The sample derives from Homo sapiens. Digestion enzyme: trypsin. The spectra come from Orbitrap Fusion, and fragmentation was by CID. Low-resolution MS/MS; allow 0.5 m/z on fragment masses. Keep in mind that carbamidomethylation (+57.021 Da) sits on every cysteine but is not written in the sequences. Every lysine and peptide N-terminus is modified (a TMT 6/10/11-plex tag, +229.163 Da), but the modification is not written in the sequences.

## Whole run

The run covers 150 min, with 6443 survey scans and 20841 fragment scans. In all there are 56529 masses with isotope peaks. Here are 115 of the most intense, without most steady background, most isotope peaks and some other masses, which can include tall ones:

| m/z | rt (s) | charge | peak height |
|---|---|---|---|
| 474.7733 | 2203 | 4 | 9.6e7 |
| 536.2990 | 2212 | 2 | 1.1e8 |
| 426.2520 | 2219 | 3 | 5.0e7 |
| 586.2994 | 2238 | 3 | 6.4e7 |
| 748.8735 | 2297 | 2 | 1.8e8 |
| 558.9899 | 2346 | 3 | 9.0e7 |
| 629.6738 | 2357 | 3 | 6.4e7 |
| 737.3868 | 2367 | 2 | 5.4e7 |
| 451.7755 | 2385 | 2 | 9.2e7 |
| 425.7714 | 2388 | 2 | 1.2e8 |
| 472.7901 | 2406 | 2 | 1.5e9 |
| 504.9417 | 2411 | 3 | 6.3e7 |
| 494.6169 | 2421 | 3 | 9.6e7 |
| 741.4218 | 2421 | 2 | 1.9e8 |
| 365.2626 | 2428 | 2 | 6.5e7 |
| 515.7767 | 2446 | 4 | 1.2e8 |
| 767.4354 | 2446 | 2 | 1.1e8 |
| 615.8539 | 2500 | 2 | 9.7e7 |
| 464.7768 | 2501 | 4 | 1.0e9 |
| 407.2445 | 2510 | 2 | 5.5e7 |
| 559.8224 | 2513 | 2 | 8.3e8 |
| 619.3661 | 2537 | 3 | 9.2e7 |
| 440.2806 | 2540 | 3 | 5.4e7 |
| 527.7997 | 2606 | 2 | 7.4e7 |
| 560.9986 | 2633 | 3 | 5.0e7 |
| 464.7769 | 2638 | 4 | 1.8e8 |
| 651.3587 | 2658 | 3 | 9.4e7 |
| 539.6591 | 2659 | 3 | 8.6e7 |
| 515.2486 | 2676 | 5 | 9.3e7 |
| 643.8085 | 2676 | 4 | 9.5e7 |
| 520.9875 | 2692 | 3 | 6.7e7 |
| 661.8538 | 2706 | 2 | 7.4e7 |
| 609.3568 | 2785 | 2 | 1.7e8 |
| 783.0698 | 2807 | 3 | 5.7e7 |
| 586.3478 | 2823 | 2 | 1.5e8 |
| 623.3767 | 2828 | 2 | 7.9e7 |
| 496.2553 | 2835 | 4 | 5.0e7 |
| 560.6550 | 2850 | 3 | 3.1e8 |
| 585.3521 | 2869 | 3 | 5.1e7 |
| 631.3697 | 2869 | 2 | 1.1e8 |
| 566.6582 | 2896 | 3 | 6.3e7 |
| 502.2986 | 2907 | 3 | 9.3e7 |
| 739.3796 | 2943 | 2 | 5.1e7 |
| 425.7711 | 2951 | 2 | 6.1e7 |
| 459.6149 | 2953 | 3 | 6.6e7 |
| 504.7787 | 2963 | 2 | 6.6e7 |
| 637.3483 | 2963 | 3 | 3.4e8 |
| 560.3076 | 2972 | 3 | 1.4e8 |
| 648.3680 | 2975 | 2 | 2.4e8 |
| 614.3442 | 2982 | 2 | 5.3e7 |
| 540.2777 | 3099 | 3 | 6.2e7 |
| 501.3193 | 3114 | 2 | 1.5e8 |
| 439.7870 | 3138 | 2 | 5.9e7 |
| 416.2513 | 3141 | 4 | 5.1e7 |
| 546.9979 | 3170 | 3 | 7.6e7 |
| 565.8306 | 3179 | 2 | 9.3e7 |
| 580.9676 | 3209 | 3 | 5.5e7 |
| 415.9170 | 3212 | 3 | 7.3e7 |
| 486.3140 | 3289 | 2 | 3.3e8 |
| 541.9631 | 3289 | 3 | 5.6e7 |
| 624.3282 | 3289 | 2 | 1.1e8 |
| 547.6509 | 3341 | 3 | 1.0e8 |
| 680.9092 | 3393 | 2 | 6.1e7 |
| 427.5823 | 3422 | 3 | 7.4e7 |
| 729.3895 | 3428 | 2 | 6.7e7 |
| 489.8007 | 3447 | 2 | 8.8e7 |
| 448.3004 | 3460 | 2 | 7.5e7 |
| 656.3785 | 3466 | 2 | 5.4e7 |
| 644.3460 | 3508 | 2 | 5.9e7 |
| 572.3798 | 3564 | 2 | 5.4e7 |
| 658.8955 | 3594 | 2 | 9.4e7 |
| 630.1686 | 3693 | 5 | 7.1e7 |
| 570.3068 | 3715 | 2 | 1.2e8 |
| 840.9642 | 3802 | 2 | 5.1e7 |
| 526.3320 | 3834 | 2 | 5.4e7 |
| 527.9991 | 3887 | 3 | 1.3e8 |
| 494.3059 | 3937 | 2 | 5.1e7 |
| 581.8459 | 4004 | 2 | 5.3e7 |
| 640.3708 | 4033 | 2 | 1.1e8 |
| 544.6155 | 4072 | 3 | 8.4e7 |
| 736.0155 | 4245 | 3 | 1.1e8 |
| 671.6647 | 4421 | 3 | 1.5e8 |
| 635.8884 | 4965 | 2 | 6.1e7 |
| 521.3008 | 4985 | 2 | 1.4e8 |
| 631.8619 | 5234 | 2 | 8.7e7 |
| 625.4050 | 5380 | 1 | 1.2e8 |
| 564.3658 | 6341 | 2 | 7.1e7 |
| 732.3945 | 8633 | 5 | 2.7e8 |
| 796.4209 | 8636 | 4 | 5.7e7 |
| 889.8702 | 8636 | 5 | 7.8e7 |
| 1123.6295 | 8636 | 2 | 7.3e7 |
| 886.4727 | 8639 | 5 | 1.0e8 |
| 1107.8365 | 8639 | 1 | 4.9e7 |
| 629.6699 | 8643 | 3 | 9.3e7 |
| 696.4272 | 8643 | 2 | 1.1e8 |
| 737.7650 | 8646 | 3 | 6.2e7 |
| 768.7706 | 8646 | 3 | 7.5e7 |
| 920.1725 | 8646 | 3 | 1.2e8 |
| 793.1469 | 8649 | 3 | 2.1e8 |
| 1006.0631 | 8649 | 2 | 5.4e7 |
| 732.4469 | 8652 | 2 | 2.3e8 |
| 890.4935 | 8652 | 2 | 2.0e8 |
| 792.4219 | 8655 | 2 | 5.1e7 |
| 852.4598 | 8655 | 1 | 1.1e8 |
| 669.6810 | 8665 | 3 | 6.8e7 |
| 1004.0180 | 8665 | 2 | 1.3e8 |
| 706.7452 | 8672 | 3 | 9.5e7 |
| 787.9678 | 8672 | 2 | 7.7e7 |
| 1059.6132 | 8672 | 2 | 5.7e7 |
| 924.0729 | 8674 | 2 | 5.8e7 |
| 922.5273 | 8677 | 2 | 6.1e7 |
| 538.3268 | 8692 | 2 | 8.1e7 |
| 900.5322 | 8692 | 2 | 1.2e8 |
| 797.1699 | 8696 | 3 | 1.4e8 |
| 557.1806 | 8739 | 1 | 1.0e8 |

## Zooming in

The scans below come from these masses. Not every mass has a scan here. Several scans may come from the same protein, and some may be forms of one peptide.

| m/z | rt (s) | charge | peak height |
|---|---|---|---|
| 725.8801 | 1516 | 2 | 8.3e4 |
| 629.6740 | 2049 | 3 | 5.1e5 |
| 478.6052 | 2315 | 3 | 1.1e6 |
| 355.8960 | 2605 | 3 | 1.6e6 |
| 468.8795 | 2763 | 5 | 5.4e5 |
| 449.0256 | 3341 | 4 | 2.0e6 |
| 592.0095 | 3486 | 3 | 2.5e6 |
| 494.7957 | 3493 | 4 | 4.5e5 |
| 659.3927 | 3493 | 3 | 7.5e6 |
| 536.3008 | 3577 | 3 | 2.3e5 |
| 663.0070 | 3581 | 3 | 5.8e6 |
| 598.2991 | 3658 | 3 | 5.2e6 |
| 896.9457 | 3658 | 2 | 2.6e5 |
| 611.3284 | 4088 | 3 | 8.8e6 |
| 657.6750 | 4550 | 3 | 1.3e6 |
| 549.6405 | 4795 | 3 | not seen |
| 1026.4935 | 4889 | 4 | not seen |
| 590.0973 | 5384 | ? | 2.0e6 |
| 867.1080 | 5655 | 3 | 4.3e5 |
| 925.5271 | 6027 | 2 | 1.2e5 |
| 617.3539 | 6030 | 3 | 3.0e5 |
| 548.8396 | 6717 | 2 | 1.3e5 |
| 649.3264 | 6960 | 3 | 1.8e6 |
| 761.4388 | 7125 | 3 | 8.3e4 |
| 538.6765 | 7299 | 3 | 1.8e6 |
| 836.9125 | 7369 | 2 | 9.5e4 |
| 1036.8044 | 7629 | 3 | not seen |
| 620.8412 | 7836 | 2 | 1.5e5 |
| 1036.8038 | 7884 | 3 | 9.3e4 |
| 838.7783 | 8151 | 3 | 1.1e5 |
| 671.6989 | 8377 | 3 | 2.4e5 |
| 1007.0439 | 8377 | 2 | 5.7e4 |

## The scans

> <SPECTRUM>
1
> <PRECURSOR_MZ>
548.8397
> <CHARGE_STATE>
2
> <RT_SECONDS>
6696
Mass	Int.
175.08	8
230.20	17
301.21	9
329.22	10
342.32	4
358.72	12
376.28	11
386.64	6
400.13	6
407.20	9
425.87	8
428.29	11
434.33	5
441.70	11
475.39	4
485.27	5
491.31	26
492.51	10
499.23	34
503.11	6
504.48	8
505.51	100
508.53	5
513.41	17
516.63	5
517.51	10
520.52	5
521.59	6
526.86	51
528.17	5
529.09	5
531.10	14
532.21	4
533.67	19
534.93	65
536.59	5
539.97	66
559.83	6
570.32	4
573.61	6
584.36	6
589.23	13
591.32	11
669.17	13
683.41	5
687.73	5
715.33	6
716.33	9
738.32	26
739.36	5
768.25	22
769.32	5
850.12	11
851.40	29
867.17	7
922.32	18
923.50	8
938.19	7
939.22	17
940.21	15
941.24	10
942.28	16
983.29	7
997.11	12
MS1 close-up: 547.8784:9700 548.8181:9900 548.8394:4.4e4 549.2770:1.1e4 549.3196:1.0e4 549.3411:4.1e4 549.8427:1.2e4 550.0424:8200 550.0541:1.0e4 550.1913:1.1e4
Interpretation: VVYFLAR - secure, 98%
Protein: Sterol regulatory element-binding protein cleavage-activating protein (SCAP, Q12770)
Peaks accounted for: 175.08 (y1), 669.17 (y5), 768.25 (y6), 329.22 (b1), 428.29 (b2), 591.32 (b3), 738.32 (b4), 851.40 (b5), 922.32 (b6), 301.21 (a1), 400.13 (a2), 539.97 (parent-H2O^2), 739.36 (b4 iso1), 769.32 (y6 iso1), 923.50 (b6 iso1)

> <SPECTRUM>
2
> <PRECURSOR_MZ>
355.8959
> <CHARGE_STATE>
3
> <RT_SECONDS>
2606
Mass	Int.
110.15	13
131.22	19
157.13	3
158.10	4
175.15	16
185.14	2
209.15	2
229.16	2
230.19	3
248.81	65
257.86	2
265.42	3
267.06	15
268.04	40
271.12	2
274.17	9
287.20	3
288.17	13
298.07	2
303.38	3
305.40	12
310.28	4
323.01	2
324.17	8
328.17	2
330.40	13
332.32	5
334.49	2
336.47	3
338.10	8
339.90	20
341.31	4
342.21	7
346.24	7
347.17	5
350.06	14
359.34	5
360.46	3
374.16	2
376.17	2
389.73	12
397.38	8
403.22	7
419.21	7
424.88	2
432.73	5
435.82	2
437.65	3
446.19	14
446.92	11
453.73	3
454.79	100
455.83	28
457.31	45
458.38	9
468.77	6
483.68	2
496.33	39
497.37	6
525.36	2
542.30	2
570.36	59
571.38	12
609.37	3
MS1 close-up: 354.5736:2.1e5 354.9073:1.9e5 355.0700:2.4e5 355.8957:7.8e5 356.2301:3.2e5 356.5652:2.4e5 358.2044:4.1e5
Interpretation: GAVLHALR - secure, 99%
Protein: Ribosome assembly protein METTL17, mitochondrial (METTL17, Q9H7H0)
Peaks accounted for: 175.15 (y1), 288.17 (y2), 359.34 (y3), 496.33 (y4), 248.81 (y4^2), 609.37 (y5), 305.40 (y5^2), 287.20 (b1), 457.31 (b3), 570.36 (b4), 389.73 (b6^2), 446.19 (b7^2), 157.13 (y1-H2O), 158.10 (y1-NH3), 342.21 (y3-NH3), 350.06 (parent-H2O^3), 110.15 (imm. H), 458.38 (b3 iso1), 497.37 (y4 iso1), 571.38 (b4 iso1)

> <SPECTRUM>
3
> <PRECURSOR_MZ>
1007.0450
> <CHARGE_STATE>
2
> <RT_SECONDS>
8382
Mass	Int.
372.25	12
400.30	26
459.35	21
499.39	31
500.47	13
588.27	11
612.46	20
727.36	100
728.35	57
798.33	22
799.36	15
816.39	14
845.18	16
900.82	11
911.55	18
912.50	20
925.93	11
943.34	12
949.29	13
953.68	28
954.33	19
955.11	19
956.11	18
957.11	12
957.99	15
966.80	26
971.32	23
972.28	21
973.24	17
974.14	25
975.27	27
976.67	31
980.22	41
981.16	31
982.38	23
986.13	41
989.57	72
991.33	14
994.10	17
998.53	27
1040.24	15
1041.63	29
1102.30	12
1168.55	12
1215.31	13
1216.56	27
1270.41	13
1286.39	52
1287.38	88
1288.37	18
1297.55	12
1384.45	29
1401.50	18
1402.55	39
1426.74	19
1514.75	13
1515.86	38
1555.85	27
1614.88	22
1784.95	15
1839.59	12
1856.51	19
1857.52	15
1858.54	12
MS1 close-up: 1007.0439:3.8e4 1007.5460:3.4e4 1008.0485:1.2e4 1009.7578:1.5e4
Interpretation: GIVLDALEQQEEGINR - secure, 99%
Protein: PRA1 family protein 3 (ARL6IP5, O75915)
Peaks accounted for: 459.35 (y4), 588.27 (y5), 845.18 (y7), 1102.30 (y9), 1286.39 (y11), 1401.50 (y12), 1514.75 (y13), 400.30 (b2), 499.39 (b3), 612.46 (b4), 727.36 (b5), 798.33 (b6), 911.55 (b7), 1168.55 (b9), 372.25 (a2), 500.47 (b3 iso1), 728.35 (b5 iso1)

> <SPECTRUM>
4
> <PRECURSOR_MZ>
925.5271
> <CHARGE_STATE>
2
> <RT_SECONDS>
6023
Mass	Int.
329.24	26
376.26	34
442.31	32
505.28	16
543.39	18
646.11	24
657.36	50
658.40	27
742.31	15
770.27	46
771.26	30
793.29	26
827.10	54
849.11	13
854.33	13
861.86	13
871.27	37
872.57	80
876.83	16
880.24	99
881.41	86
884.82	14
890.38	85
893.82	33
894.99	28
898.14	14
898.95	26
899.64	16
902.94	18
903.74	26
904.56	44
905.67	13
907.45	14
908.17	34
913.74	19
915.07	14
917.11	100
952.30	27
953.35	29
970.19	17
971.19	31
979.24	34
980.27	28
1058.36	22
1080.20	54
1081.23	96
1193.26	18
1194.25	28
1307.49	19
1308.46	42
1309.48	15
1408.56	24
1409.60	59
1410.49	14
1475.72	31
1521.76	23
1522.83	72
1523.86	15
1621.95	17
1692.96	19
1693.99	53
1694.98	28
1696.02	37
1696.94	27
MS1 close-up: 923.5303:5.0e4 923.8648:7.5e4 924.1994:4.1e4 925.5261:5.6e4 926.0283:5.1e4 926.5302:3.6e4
Interpretation: VLTNITVSCQEK - secure, 99%
Protein: Integrator complex subunit 7 (INTS7, Q9NVH2)
Peaks accounted for: 376.26 (y1), 505.28 (y2), 793.29 (y4), 880.24 (y5), 979.24 (y6), 1080.20 (y7), 1193.26 (y8), 1307.49 (y9), 1408.56 (y10), 1521.76 (y11), 329.24 (b1), 442.31 (b2), 543.39 (b3), 657.36 (b4), 770.27 (b5), 871.27 (b6), 970.19 (b7), 854.33 (b6-NH3), 952.30 (b7-H2O), 953.35 (b7-NH3), 742.31 (a5), 658.40 (b4 iso1), 771.26 (b5 iso1)

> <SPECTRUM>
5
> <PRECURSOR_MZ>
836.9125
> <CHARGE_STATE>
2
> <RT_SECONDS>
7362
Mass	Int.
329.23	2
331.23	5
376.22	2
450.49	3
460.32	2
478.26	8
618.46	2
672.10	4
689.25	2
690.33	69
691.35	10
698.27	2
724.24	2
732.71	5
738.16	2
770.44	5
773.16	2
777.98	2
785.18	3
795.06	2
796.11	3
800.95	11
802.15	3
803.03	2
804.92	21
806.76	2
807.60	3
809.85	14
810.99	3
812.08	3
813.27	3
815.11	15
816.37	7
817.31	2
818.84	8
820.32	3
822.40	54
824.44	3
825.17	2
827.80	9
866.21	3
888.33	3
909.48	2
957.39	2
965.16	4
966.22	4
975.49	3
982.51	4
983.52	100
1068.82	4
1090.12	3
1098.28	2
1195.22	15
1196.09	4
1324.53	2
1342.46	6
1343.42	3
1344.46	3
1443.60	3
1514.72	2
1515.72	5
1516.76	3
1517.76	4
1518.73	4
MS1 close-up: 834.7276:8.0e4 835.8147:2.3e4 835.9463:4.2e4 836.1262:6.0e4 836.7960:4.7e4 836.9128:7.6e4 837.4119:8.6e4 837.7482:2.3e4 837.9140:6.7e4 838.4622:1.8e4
Interpretation: TFPDPTSWYSSR - secure, 99%
Protein: Serine/threonine-protein kinase ATR (ATR, Q13535)
Peaks accounted for: 698.27 (y5), 983.52 (y8), 1195.22 (y10), 1342.46 (y11), 478.26 (b2), 690.33 (b4), 888.33 (b6), 975.49 (b7), 460.32 (b2-H2O), 957.39 (b7-H2O), 827.80 (parent-H2O^2), 691.35 (b4 iso1), 1196.09 (y10 iso1), 1343.42 (y11 iso1)

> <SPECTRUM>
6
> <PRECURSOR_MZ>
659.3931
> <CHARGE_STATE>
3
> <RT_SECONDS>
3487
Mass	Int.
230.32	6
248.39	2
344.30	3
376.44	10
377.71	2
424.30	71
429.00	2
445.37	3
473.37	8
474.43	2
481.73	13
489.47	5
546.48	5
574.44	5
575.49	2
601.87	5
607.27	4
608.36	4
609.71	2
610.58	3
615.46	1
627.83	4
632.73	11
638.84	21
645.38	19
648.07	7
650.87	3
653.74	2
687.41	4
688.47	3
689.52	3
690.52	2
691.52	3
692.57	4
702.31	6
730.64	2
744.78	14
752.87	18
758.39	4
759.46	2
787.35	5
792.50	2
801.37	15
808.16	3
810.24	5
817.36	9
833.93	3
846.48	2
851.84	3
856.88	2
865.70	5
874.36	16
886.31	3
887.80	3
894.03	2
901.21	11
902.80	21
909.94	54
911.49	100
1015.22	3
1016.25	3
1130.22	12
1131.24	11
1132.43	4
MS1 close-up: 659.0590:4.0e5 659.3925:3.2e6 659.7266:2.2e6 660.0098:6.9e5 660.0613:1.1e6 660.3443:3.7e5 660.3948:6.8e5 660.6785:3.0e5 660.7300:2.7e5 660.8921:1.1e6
Interpretation: NETIAQEDKIK - secure, 99%
Protein: Nuclear pore complex protein Nup133 (NUP133, Q8WUM0)
Peaks accounted for: 376.44 (y1), 489.47 (y2), 424.30 (y3^2), 481.73 (y4^2), 645.38 (y7^2), 702.31 (y8^2), 752.87 (y9^2), 817.36 (y10^2), 344.30 (b1), 473.37 (b2), 574.44 (b3), 687.41 (b4), 758.39 (b5), 744.78 (b9^2), 801.37 (b10^2), 445.37 (a2), 474.43 (b2 iso1), 575.49 (b3 iso1), 759.46 (b5 iso1)

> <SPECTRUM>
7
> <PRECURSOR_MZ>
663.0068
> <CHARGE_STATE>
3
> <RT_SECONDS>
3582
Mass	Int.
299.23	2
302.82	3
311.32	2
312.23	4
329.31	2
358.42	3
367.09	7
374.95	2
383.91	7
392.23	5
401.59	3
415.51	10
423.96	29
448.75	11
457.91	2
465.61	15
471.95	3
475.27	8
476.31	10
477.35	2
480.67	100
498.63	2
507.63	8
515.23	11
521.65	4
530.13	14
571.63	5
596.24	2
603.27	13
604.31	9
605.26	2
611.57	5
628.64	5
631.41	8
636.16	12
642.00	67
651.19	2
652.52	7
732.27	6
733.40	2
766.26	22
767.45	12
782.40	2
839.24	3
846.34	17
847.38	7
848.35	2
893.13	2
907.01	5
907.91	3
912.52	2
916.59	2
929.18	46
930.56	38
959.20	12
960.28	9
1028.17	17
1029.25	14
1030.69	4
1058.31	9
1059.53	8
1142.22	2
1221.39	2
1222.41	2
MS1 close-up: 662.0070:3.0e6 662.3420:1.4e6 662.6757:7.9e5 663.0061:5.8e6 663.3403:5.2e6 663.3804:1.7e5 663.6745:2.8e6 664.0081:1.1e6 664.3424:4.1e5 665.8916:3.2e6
Interpretation: VM(ox)QQNLVYYQYHR - secure, 99%
Protein: Cartilage-associated protein (CRTAP, O75718)
Peaks accounted for: 312.23 (y2), 475.27 (y3), 603.27 (y4), 766.26 (y5), 929.18 (y6), 465.61 (y6^2), 1028.17 (y7), 515.23 (y7^2), 329.31 (b1), 476.31 (b2), 732.27 (b4), 846.34 (b5), 959.20 (b6), 480.67 (b6^2), 1058.31 (b7), 530.13 (b7^2), 907.01 (b12^2), 477.35 (b2 iso1), 733.40 (b4 iso1), 767.45 (y5 iso1), 847.38 (b5 iso1), 960.28 (b6 iso1), 1029.25 (y7 iso1)

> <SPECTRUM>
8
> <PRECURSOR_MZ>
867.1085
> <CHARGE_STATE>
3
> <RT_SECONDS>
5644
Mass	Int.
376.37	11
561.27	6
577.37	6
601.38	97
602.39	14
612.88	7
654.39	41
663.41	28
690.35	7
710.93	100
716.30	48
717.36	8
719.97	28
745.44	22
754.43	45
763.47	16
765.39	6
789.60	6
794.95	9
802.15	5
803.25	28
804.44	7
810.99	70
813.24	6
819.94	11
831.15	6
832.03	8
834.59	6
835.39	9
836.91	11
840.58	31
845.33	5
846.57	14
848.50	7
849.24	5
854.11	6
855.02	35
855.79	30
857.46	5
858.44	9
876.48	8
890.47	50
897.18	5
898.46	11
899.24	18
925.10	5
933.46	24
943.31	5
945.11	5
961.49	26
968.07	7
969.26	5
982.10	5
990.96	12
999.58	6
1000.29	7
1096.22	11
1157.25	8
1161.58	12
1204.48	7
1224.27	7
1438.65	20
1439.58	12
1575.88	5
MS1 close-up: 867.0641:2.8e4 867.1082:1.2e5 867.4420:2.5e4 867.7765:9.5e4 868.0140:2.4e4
Interpretation: SYECQAQQTISLASSDPQK - secure, 99%
Protein: Lysosome-associated membrane glycoprotein 5 (LAMP5, Q9UJQ1)
Peaks accounted for: 376.37 (y1), 601.38 (y3), 716.30 (y4), 890.47 (y6), 961.49 (y7), 1161.58 (y9), 663.41 (b9^2), 1438.65 (b10), 719.97 (b10^2), 763.47 (b11^2), 819.94 (b12^2), 899.24 (b14^2), 654.39 (b9-H2O^2), 710.93 (b10-H2O^2), 754.43 (b11-H2O^2), 810.99 (b12-H2O^2), 846.57 (b13-H2O^2), 933.46 (b15-H2O^2), 990.96 (b16-H2O^2), 602.39 (y3 iso1), 717.36 (y4 iso1), 1439.58 (b10 iso1)

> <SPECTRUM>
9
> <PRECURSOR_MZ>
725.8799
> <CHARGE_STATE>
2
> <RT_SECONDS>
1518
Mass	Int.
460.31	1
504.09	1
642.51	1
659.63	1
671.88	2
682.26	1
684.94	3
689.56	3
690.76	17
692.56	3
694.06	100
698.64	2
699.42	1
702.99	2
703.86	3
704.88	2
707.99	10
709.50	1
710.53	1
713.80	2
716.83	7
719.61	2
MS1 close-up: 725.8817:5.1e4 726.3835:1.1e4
Interpretation: ETAQAM(ox)AQLSR - uncertain, 60%; or none of these - uncertain, 40%
Protein: Exostosin-2 (EXT2, Q93063), if the peptide is right
Peaks accounted for: 716.83 (parent-H2O^2)

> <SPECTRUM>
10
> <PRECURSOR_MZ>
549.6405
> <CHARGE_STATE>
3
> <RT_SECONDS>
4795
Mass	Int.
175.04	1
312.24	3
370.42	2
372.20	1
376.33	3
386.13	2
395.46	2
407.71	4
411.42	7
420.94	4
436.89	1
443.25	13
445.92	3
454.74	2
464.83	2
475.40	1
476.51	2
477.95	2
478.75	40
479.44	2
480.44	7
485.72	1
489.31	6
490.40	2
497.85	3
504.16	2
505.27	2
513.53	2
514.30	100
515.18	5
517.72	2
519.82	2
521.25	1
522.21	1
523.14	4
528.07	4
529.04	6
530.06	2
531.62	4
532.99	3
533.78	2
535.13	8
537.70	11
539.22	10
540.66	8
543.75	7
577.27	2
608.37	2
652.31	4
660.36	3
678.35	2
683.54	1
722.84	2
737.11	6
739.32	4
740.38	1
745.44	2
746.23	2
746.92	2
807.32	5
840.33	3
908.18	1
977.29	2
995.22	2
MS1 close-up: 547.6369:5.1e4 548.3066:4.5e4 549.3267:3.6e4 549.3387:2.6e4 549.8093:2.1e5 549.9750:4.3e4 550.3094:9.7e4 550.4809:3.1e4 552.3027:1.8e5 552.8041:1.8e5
Interpretation: LFSTETSLQVHR - secure, 99%
Protein: Zinc finger protein 574 (ZNF574, Q6ZN55)
Peaks accounted for: 312.24 (y2), 539.22 (y4), 652.31 (y5), 739.32 (y6), 840.33 (y7), 678.35 (b4), 807.32 (b5), 454.74 (b6^2), 660.36 (b4-H2O), 740.38 (y6 iso1)

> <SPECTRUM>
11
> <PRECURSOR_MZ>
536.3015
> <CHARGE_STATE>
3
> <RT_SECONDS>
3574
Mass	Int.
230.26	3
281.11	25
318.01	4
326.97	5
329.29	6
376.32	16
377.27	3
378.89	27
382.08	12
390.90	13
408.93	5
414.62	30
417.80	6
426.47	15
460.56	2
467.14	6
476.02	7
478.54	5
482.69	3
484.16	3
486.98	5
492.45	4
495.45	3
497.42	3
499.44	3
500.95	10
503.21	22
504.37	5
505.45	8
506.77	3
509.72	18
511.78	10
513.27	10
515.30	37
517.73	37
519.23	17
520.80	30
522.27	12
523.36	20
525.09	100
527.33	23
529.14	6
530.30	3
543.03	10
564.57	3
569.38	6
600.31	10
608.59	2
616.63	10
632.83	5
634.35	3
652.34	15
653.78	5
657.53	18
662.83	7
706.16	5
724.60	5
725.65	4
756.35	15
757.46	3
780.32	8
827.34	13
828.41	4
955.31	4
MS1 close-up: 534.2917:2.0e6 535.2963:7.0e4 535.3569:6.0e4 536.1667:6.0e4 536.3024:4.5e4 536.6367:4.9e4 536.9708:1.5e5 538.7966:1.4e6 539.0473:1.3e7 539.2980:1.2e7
Interpretation: DALQVAQEM(ox)K - secure, 99%
Protein: Ras-related protein Rab-34 (RAB34, Q9BZG1)
Peaks accounted for: 376.32 (y1), 523.36 (y2), 652.34 (y3), 780.32 (y4), 390.90 (y4^2), 426.47 (y5^2), 476.02 (y6^2), 657.53 (b4), 756.35 (b5), 378.89 (b5^2), 827.34 (b6), 414.62 (b6^2), 543.03 (b8^2), 616.63 (b9^2), 634.35 (y3-H2O), 377.27 (y1 iso1), 757.46 (b5 iso1), 828.41 (b6 iso1)

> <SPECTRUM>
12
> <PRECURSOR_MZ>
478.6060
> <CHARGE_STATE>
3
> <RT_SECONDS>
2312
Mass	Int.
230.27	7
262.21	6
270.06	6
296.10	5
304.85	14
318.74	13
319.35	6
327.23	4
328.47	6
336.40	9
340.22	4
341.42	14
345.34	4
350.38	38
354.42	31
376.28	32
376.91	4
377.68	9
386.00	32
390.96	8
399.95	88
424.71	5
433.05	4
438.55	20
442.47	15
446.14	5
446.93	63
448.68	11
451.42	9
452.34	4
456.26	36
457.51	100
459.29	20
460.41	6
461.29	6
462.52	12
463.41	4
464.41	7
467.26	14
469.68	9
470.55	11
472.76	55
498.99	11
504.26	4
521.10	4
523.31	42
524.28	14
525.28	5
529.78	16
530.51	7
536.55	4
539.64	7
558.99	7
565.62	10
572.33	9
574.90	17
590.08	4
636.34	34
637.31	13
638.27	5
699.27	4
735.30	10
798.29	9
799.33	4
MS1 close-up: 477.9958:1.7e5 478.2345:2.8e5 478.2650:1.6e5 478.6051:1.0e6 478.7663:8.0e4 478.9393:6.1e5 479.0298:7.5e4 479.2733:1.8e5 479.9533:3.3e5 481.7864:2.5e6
Interpretation: AHTCVLM(ox)K - secure, 99%
Protein: E3 ubiquitin-protein ligase MYCBP2 (MYCBP2, O75592)
Peaks accounted for: 376.28 (y1), 523.31 (y2), 636.34 (y3), 318.74 (y3^2), 735.30 (y4), 448.68 (y5^2), 498.99 (y6^2), 699.27 (b4), 350.38 (b4^2), 798.29 (b5), 399.95 (b5^2), 456.26 (b6^2), 529.78 (b7^2), 341.42 (b4-H2O^2), 472.76 (parent-H2O^3), 524.28 (y2 iso1), 637.31 (y3 iso1), 799.33 (b5 iso1)

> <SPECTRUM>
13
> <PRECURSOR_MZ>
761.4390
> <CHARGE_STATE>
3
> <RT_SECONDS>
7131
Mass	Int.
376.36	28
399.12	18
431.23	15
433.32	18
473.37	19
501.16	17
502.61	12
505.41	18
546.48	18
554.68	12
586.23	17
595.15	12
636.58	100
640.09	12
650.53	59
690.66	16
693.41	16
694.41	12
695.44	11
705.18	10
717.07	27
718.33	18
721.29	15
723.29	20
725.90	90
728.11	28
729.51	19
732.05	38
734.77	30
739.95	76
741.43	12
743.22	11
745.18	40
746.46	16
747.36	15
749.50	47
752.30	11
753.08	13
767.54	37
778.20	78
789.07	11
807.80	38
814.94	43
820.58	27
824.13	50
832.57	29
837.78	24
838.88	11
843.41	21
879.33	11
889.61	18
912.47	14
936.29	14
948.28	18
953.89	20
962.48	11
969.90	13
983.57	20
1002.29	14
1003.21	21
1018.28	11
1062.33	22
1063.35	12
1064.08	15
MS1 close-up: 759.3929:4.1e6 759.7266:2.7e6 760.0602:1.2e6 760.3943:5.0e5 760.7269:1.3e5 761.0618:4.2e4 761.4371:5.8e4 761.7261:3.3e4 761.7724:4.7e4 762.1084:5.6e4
Interpretation: KDLSTPAQYALMEK - secure, 99%
Protein: Ras-related protein Rab-34 (RAB34, Q9BZG1)
Peaks accounted for: 376.36 (y1), 505.41 (y2), 636.58 (y3), 749.50 (y4), 820.58 (y5), 983.57 (y6), 734.77 (y11^2), 502.61 (b5^2), 650.53 (b8^2), 732.05 (b9^2), 767.54 (b10^2), 824.13 (b11^2), 889.61 (b12^2)

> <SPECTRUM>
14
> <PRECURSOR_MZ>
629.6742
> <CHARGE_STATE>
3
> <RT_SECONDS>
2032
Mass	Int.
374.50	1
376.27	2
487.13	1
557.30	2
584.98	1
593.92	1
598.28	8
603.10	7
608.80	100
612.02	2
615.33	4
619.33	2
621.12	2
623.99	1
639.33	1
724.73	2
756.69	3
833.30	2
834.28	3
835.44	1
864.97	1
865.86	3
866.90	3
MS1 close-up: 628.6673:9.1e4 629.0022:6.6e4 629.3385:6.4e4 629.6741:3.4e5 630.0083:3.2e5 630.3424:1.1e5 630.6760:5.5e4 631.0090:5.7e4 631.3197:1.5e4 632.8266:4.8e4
Interpretation: CKPQM(ox)NYDK - probable, 90%
Protein: ETS domain-containing transcription factor ERF (ERF, P50548) (or a close relative)
Peaks accounted for: 376.27 (y1), 756.69 (b8^2), 608.80 (b6-H2O^2 or b6-NH3^2)

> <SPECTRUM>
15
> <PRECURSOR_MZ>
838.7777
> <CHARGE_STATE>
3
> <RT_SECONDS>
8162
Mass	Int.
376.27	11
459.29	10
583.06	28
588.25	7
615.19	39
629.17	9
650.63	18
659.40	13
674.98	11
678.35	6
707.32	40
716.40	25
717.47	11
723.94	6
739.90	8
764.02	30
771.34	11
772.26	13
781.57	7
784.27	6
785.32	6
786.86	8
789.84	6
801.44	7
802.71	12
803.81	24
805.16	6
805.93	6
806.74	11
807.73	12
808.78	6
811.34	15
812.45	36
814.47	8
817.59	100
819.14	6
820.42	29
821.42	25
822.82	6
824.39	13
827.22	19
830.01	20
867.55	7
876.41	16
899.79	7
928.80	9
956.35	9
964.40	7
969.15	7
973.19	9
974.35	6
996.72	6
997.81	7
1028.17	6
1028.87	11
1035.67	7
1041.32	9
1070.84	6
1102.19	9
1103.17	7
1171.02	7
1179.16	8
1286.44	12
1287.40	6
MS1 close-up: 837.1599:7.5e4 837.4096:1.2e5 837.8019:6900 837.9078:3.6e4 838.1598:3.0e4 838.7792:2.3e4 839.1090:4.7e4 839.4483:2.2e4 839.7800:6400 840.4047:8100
Relative to scan 3, this peptide measures about 501.24 Da heavier. Shared peaks include that scan's y4, y5 and y11.
Interpretation: RTPM(ox)GIVLDALEQQEEGINR - probable, 90%
Protein: PRA1 family protein 3 (ARL6IP5, O75915)
Peaks accounted for: 459.29 (y4), 588.25 (y5), 1286.44 (y11), 807.73 (y14^2), 615.19 (b9^2), 650.63 (b10^2), 707.32 (b11^2), 899.79 (b14^2), 1028.87 (b16^2), 956.35 (y8-NH3), 771.34 (b12^2 or b5-NH3), 1287.40 (y11 iso1)

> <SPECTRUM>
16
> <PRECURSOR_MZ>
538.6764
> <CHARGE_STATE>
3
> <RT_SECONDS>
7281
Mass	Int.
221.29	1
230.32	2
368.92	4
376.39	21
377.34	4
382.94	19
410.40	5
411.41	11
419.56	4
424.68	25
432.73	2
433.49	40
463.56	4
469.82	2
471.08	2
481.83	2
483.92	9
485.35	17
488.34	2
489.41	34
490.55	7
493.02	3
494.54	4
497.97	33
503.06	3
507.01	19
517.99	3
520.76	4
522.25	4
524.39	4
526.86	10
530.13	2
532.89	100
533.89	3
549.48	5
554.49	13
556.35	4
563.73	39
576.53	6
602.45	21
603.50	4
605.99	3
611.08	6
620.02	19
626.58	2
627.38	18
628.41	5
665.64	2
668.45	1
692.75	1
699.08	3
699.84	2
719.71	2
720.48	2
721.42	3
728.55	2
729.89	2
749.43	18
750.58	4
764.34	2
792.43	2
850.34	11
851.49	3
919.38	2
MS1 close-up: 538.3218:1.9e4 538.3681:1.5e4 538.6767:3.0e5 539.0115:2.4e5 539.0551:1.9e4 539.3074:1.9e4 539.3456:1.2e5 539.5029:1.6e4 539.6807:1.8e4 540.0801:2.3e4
Interpretation: AIAAAHTFLLK - secure, 99%
Protein: Cartilage-associated protein (CRTAP, O75718)
Peaks accounted for: 376.39 (y1), 489.41 (y2), 602.45 (y3), 749.43 (y4), 494.54 (y6^2), 485.35 (b3), 556.35 (b4), 627.38 (b5), 382.94 (b6^2), 433.49 (b7^2), 507.01 (b8^2), 563.73 (b9^2), 620.02 (b10^2), 497.97 (b8-H2O^2), 554.49 (b9-H2O^2), 532.89 (parent-H2O^3), 377.34 (y1 iso1), 490.55 (y2 iso1), 603.50 (y3 iso1), 628.41 (b5 iso1), 750.58 (y4 iso1)

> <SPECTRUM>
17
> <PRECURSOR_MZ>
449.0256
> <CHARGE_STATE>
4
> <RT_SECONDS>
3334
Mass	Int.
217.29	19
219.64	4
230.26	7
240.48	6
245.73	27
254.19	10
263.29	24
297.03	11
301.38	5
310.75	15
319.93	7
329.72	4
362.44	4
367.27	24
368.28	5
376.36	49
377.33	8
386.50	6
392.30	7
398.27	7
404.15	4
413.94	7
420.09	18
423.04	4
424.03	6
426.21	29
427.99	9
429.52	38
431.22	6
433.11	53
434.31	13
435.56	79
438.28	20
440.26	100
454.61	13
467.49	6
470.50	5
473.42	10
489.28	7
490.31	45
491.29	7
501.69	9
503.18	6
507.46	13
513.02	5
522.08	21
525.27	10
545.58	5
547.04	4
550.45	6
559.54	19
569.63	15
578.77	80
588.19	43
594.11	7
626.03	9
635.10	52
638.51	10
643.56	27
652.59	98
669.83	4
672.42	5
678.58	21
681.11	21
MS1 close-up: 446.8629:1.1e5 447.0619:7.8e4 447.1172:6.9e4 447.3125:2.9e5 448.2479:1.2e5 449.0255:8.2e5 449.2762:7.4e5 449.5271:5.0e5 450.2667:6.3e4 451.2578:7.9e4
Interpretation: HASLIRPLGEGGK - secure, 99%
Protein: Conserved oligomeric Golgi complex subunit 5 (COG5, Q9UP83)
Peaks accounted for: 376.36 (y1), 217.29 (y2^2), 490.31 (y3), 245.73 (y3^2), 522.08 (y8^2), 578.77 (y9^2), 635.10 (y10^2), 678.58 (y11^2), 367.27 (b1), 438.28 (b2), 525.27 (b3), 263.29 (b3^2), 638.51 (b4), 559.54 (b8^2), 588.19 (b9^2), 652.59 (b10^2), 435.56 (b10^3), 681.11 (b11^2), 643.56 (b10-H2O^2), 454.61 (b6^2 or b11^3), 368.28 (b1 iso1), 377.33 (y1 iso1), 491.29 (y3 iso1)

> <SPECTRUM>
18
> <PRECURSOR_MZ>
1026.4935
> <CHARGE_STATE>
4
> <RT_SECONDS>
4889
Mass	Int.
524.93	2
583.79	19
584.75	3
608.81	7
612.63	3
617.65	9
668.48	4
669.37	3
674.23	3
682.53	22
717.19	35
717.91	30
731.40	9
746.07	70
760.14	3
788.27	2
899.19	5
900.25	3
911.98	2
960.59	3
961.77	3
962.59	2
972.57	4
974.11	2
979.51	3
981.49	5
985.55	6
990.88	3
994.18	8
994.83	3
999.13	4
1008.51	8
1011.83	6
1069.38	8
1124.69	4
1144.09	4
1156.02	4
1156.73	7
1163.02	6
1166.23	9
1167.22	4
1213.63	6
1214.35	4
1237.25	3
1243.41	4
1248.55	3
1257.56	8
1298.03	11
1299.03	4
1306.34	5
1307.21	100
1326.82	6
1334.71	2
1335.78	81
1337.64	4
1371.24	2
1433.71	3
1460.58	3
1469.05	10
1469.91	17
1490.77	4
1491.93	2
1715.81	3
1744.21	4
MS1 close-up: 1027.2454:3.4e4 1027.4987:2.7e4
Interpretation: DEGKCPAFPNSCTCTQDSVGPP(ox)GPP(ox)GPAGGP(ox)GAK - favoured, 65%; or DEGKCPAFPNSCTCTQDSVGPP(ox)GPPGP(ox)AGGP(ox)GAK - outside chance, 5%; or none of these - outside chance, 30%
Same sequence; the site is what is uncertain.
Protein: Collagen alpha-1(XII) chain (COL12A1, Q99715), if the peptide is right
Fragments explained for the first candidate: 674.23 (y5), 731.40 (y6), 1069.38 (y10), 1166.23 (y11), 583.79 (y11^2), 1433.71 (y14), 717.19 (y14^2), 1490.77 (y15), 746.07 (y15^2), 960.59 (y19^2), 608.81 (b7^2), 682.53 (b8^2), 1257.56 (b18^2), 1307.21 (b19^2), 1335.78 (b20^2), 1469.05 (b23^2), 1298.03 (b19-H2O^2), 1167.22 (y11 iso1), 1491.93 (y15 iso1)

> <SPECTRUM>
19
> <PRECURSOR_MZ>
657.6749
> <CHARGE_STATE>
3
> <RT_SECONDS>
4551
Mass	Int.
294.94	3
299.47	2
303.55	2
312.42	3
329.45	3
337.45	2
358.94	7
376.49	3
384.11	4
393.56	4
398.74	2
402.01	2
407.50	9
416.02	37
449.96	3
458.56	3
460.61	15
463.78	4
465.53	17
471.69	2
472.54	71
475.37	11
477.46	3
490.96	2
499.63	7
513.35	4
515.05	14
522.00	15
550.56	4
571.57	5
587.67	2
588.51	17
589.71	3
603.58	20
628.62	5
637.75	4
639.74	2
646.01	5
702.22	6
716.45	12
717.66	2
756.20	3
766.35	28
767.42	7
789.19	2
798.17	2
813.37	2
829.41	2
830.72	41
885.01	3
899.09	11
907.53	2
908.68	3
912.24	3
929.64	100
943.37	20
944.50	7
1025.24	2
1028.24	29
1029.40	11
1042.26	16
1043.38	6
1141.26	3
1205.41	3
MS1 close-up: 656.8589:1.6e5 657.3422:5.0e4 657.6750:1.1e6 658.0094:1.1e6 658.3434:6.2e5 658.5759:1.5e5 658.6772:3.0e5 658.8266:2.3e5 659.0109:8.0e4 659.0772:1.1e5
Relative to scan 7, the neutral mass is about 16.00 Da lighter. The peaks in common include that scan's b1, y2, y3, y5, y6, y6^2 and y7^2. Shifted by that mass, divided by the ion's charge: that scan's b2 to 460.61, b4 to 716.45, b6^2 to 472.54, b7^2 to 522.00, b12^2 to 899.09.
Interpretation: VMQQNLVYYQYHR - secure, 99%
Protein: Cartilage-associated protein (CRTAP, O75718)
Peaks accounted for: 312.42 (y2), 475.37 (y3), 766.35 (y5), 929.64 (y6), 465.53 (y6^2), 515.05 (y7^2), 628.62 (y9^2), 329.45 (b1), 460.61 (b2), 588.51 (b3), 716.45 (b4), 416.02 (b5^2), 472.54 (b6^2), 522.00 (b7^2), 899.09 (b12^2), 603.58 (b8^2 or y4), 830.72 (b11^2 or b5), 589.71 (b3 iso1), 767.42 (y5 iso1)

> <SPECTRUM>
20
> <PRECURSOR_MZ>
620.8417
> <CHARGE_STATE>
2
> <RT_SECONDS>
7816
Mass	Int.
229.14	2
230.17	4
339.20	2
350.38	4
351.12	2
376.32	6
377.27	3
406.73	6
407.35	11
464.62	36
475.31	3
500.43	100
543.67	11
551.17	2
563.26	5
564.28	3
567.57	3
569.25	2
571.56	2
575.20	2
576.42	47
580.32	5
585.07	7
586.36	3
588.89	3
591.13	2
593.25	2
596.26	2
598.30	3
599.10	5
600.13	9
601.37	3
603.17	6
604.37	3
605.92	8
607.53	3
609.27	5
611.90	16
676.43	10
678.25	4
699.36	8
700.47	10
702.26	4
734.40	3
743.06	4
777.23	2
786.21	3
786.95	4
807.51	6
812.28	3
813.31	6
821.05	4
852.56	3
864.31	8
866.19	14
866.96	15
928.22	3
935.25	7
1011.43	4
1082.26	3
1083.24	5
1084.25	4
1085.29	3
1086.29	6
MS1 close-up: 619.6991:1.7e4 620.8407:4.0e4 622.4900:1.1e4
Interpretation: FSVLMQMR - secure, 98%
Protein: Tudor-interacting repair regulator protein (NUDT16L1, Q9BRJ7)
Peaks accounted for: 678.25 (y5), 864.31 (y7), 464.62 (b2), 563.26 (b3), 676.43 (b4), 807.51 (b5), 611.90 (parent-H2O^2), 564.28 (b3 iso1)

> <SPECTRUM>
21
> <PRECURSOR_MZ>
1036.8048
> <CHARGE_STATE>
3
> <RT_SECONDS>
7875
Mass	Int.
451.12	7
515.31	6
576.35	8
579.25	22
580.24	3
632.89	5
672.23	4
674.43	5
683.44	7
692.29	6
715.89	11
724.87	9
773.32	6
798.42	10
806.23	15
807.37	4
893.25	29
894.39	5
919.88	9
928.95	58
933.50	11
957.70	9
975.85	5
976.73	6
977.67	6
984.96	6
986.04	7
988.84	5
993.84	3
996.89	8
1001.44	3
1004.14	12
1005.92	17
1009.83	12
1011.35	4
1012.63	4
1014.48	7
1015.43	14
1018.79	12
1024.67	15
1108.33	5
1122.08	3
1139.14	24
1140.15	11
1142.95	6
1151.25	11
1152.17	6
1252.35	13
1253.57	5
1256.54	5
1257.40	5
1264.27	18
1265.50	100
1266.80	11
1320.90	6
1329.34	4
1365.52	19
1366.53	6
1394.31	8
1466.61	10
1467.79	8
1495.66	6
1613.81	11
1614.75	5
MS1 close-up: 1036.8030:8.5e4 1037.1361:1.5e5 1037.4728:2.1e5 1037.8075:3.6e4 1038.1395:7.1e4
Interpretation: EAQNTCAM(ox)LTTFNEIDMSNIQEM(ox)R - secure, 99%
Protein: Dihydrolipoyllysine-residue succinyltransferase component of 2-oxoglutarate dehydrogenase complex, mitochondrial (DLST, P36957)
Peaks accounted for: 451.12 (y3), 579.25 (y4), 692.29 (y5), 806.23 (y6), 893.25 (y7), 1139.14 (y9), 1252.35 (y10), 1495.66 (y12), 672.23 (b4), 773.32 (b5), 933.50 (b6), 1004.14 (b7), 1151.25 (b8), 576.35 (b8^2), 1264.27 (b9), 1365.52 (b10), 1466.61 (b11), 1613.81 (b12), 928.95 (b14^2), 1108.33 (b17^2), 1265.50 (b20^2), 1266.80 (y21-H2O^2), 798.42 (b12-H2O^2), 919.88 (b14-H2O^2), 1142.95 (b18-H2O^2), 1256.54 (b20-H2O^2), 580.24 (y4 iso1), 894.39 (y7 iso1), 1140.15 (y9 iso1), 1152.17 (b8 iso1), 1366.53 (b10 iso1), 1614.75 (b12 iso1)

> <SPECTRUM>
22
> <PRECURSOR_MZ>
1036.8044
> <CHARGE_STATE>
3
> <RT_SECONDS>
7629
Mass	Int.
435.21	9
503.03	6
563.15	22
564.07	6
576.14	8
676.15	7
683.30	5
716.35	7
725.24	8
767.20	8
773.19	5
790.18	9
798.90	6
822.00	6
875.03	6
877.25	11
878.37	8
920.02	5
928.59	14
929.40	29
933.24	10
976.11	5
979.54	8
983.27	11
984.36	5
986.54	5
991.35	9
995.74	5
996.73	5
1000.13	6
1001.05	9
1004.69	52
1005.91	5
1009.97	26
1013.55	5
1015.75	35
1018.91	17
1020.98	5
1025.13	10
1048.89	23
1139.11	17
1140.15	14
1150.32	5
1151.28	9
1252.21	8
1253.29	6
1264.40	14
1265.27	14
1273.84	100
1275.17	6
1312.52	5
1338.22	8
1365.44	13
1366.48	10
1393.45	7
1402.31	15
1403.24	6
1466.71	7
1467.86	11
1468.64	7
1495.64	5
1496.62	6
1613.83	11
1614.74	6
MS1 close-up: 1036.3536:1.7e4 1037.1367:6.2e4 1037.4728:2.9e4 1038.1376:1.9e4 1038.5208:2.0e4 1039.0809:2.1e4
The same precursor as scan 21, but 4 min earlier. A modification may sit on another residue here, which would move the fragments between the two sites. The peaks in common include that scan's b9, b10, b11, b12, b14^2, y9, y10 and y12.
Interpretation: EAQNTCAM(ox)LTTFNEIDM(ox)SNIQEMR - secure, 99%
Protein: Dihydrolipoyllysine-residue succinyltransferase component of 2-oxoglutarate dehydrogenase complex, mitochondrial (DLST, P36957)
Peaks accounted for: 435.21 (y3), 563.15 (y4), 676.15 (y5), 790.18 (y6), 877.25 (y7), 1139.11 (y9), 1252.21 (y10), 1495.64 (y12), 822.00 (y13^2), 979.54 (y16^2), 933.24 (b6), 1151.28 (b8), 1264.40 (b9), 1365.44 (b10), 1466.71 (b11), 1613.83 (b12), 929.40 (b14^2), 1273.84 (b20^2), 1402.31 (b22^2), 1467.86 (b23^2), 564.07 (y4 iso1), 1140.15 (y9 iso1), 1253.29 (y10 iso1), 1265.27 (b9 iso1), 1366.48 (b10 iso1), 1496.62 (y12 iso1), 1614.74 (b12 iso1)

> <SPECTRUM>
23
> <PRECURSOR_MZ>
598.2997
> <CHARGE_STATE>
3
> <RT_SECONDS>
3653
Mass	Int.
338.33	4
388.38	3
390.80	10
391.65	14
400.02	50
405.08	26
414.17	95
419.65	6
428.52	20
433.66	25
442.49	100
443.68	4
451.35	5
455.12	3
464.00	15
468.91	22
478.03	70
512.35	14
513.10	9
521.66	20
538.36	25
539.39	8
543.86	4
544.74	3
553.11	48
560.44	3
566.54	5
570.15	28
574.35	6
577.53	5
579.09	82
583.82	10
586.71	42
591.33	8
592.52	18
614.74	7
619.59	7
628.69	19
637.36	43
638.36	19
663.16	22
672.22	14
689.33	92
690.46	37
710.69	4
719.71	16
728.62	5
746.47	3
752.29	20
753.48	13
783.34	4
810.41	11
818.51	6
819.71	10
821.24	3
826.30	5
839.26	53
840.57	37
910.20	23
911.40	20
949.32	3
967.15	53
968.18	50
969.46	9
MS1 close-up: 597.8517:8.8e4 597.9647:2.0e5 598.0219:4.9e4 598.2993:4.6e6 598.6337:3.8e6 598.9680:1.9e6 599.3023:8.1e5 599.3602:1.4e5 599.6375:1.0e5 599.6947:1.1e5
Interpretation: GTWDHGASDVSLYR - secure, 99%
Protein: Collagen alpha-1(XII) chain (COL12A1, Q99715)
Peaks accounted for: 451.35 (y3), 538.36 (y4), 637.36 (y5), 752.29 (y6), 839.26 (y7), 910.20 (y8), 967.15 (y9), 553.11 (y10^2), 574.35 (b3), 689.33 (b4), 826.30 (b5), 442.49 (b6^2), 478.03 (b7^2), 521.66 (b8^2), 579.09 (b9^2), 628.69 (b10^2), 512.35 (b8-H2O^2), 672.22 (b11^2 or b4-NH3), 592.52 (parent-H2O^3), 539.39 (y4 iso1), 638.36 (y5 iso1), 690.46 (b4 iso1)

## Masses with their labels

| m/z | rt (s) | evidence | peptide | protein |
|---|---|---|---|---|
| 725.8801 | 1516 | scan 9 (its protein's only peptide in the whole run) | ETAQAM(ox)AQLSR (uncertain) | EXT2, if the peptide is right (rests on one peptide) |
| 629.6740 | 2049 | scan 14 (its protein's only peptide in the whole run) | CKPQM(ox)NYDK | ERF (or a close relative) (rests on one peptide) |
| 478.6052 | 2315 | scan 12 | AHTCVLM(ox)K | MYCBP2 |
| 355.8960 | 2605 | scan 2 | GAVLHALR | METTL17 |
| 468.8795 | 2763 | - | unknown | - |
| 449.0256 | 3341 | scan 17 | HASLIRPLGEGGK | COG5 |
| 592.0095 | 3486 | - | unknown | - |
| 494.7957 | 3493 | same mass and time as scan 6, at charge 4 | NETIAQEDKIK | NUP133 |
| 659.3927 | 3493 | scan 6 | NETIAQEDKIK | NUP133 |
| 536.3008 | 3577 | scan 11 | DALQVAQEM(ox)K | RAB34 |
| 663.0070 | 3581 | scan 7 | VM(ox)QQNLVYYQYHR | CRTAP |
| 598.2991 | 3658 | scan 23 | GTWDHGASDVSLYR | COL12A1 |
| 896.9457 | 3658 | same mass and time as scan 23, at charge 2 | GTWDHGASDVSLYR | COL12A1 |
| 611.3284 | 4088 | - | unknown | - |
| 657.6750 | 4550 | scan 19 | VMQQNLVYYQYHR | CRTAP |
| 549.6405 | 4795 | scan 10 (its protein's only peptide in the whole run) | LFSTETSLQVHR | ZNF574 (rests on one peptide) |
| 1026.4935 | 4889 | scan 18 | DEGKCPAFPNSCTCTQDSVGPP(ox)GPP(ox)GPAGGP(ox)GAK (uncertain) | COL12A1, if the peptide is right |
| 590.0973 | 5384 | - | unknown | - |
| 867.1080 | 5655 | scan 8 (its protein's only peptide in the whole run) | SYECQAQQTISLASSDPQK | LAMP5 (rests on one peptide) |
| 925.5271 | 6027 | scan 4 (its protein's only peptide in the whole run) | VLTNITVSCQEK | INTS7 (rests on one peptide) |
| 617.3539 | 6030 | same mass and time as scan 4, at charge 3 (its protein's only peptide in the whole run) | VLTNITVSCQEK | INTS7 (rests on one peptide) |
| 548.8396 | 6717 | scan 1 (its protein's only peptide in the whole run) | VVYFLAR | SCAP (rests on one peptide) |
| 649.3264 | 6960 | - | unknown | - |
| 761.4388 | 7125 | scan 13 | KDLSTPAQYALMEK | RAB34 |
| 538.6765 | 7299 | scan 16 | AIAAAHTFLLK | CRTAP |
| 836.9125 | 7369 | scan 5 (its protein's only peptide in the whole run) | TFPDPTSWYSSR | ATR (rests on one peptide) |
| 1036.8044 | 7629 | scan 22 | EAQNTCAM(ox)LTTFNEIDM(ox)SNIQEMR | DLST |
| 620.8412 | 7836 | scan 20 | FSVLMQMR | NUDT16L1 |
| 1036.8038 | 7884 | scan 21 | EAQNTCAM(ox)LTTFNEIDMSNIQEM(ox)R | DLST |
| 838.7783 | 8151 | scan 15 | RTPM(ox)GIVLDALEQQEEGINR | ARL6IP5 |
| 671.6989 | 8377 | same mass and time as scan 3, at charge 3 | GIVLDALEQQEEGINR | ARL6IP5 |
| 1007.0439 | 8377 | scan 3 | GIVLDALEQQEEGINR | ARL6IP5 |

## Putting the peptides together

- Scans 3 and 15: 2 peptides of PRA1 family protein 3 (ARL6IP5, O75915). These scans cover residues 159-178 of its 188 residues.
- Scans 7, 16 and 19: 2 peptides of Cartilage-associated protein (CRTAP, O75718). These scans cover residues 164-174 and 330-342 of its 401 residues.
- Scans 11 and 13: 2 peptides of Ras-related protein Rab-34 (RAB34, Q9BZG1). These scans cover residues 168-191 of its 259 residues.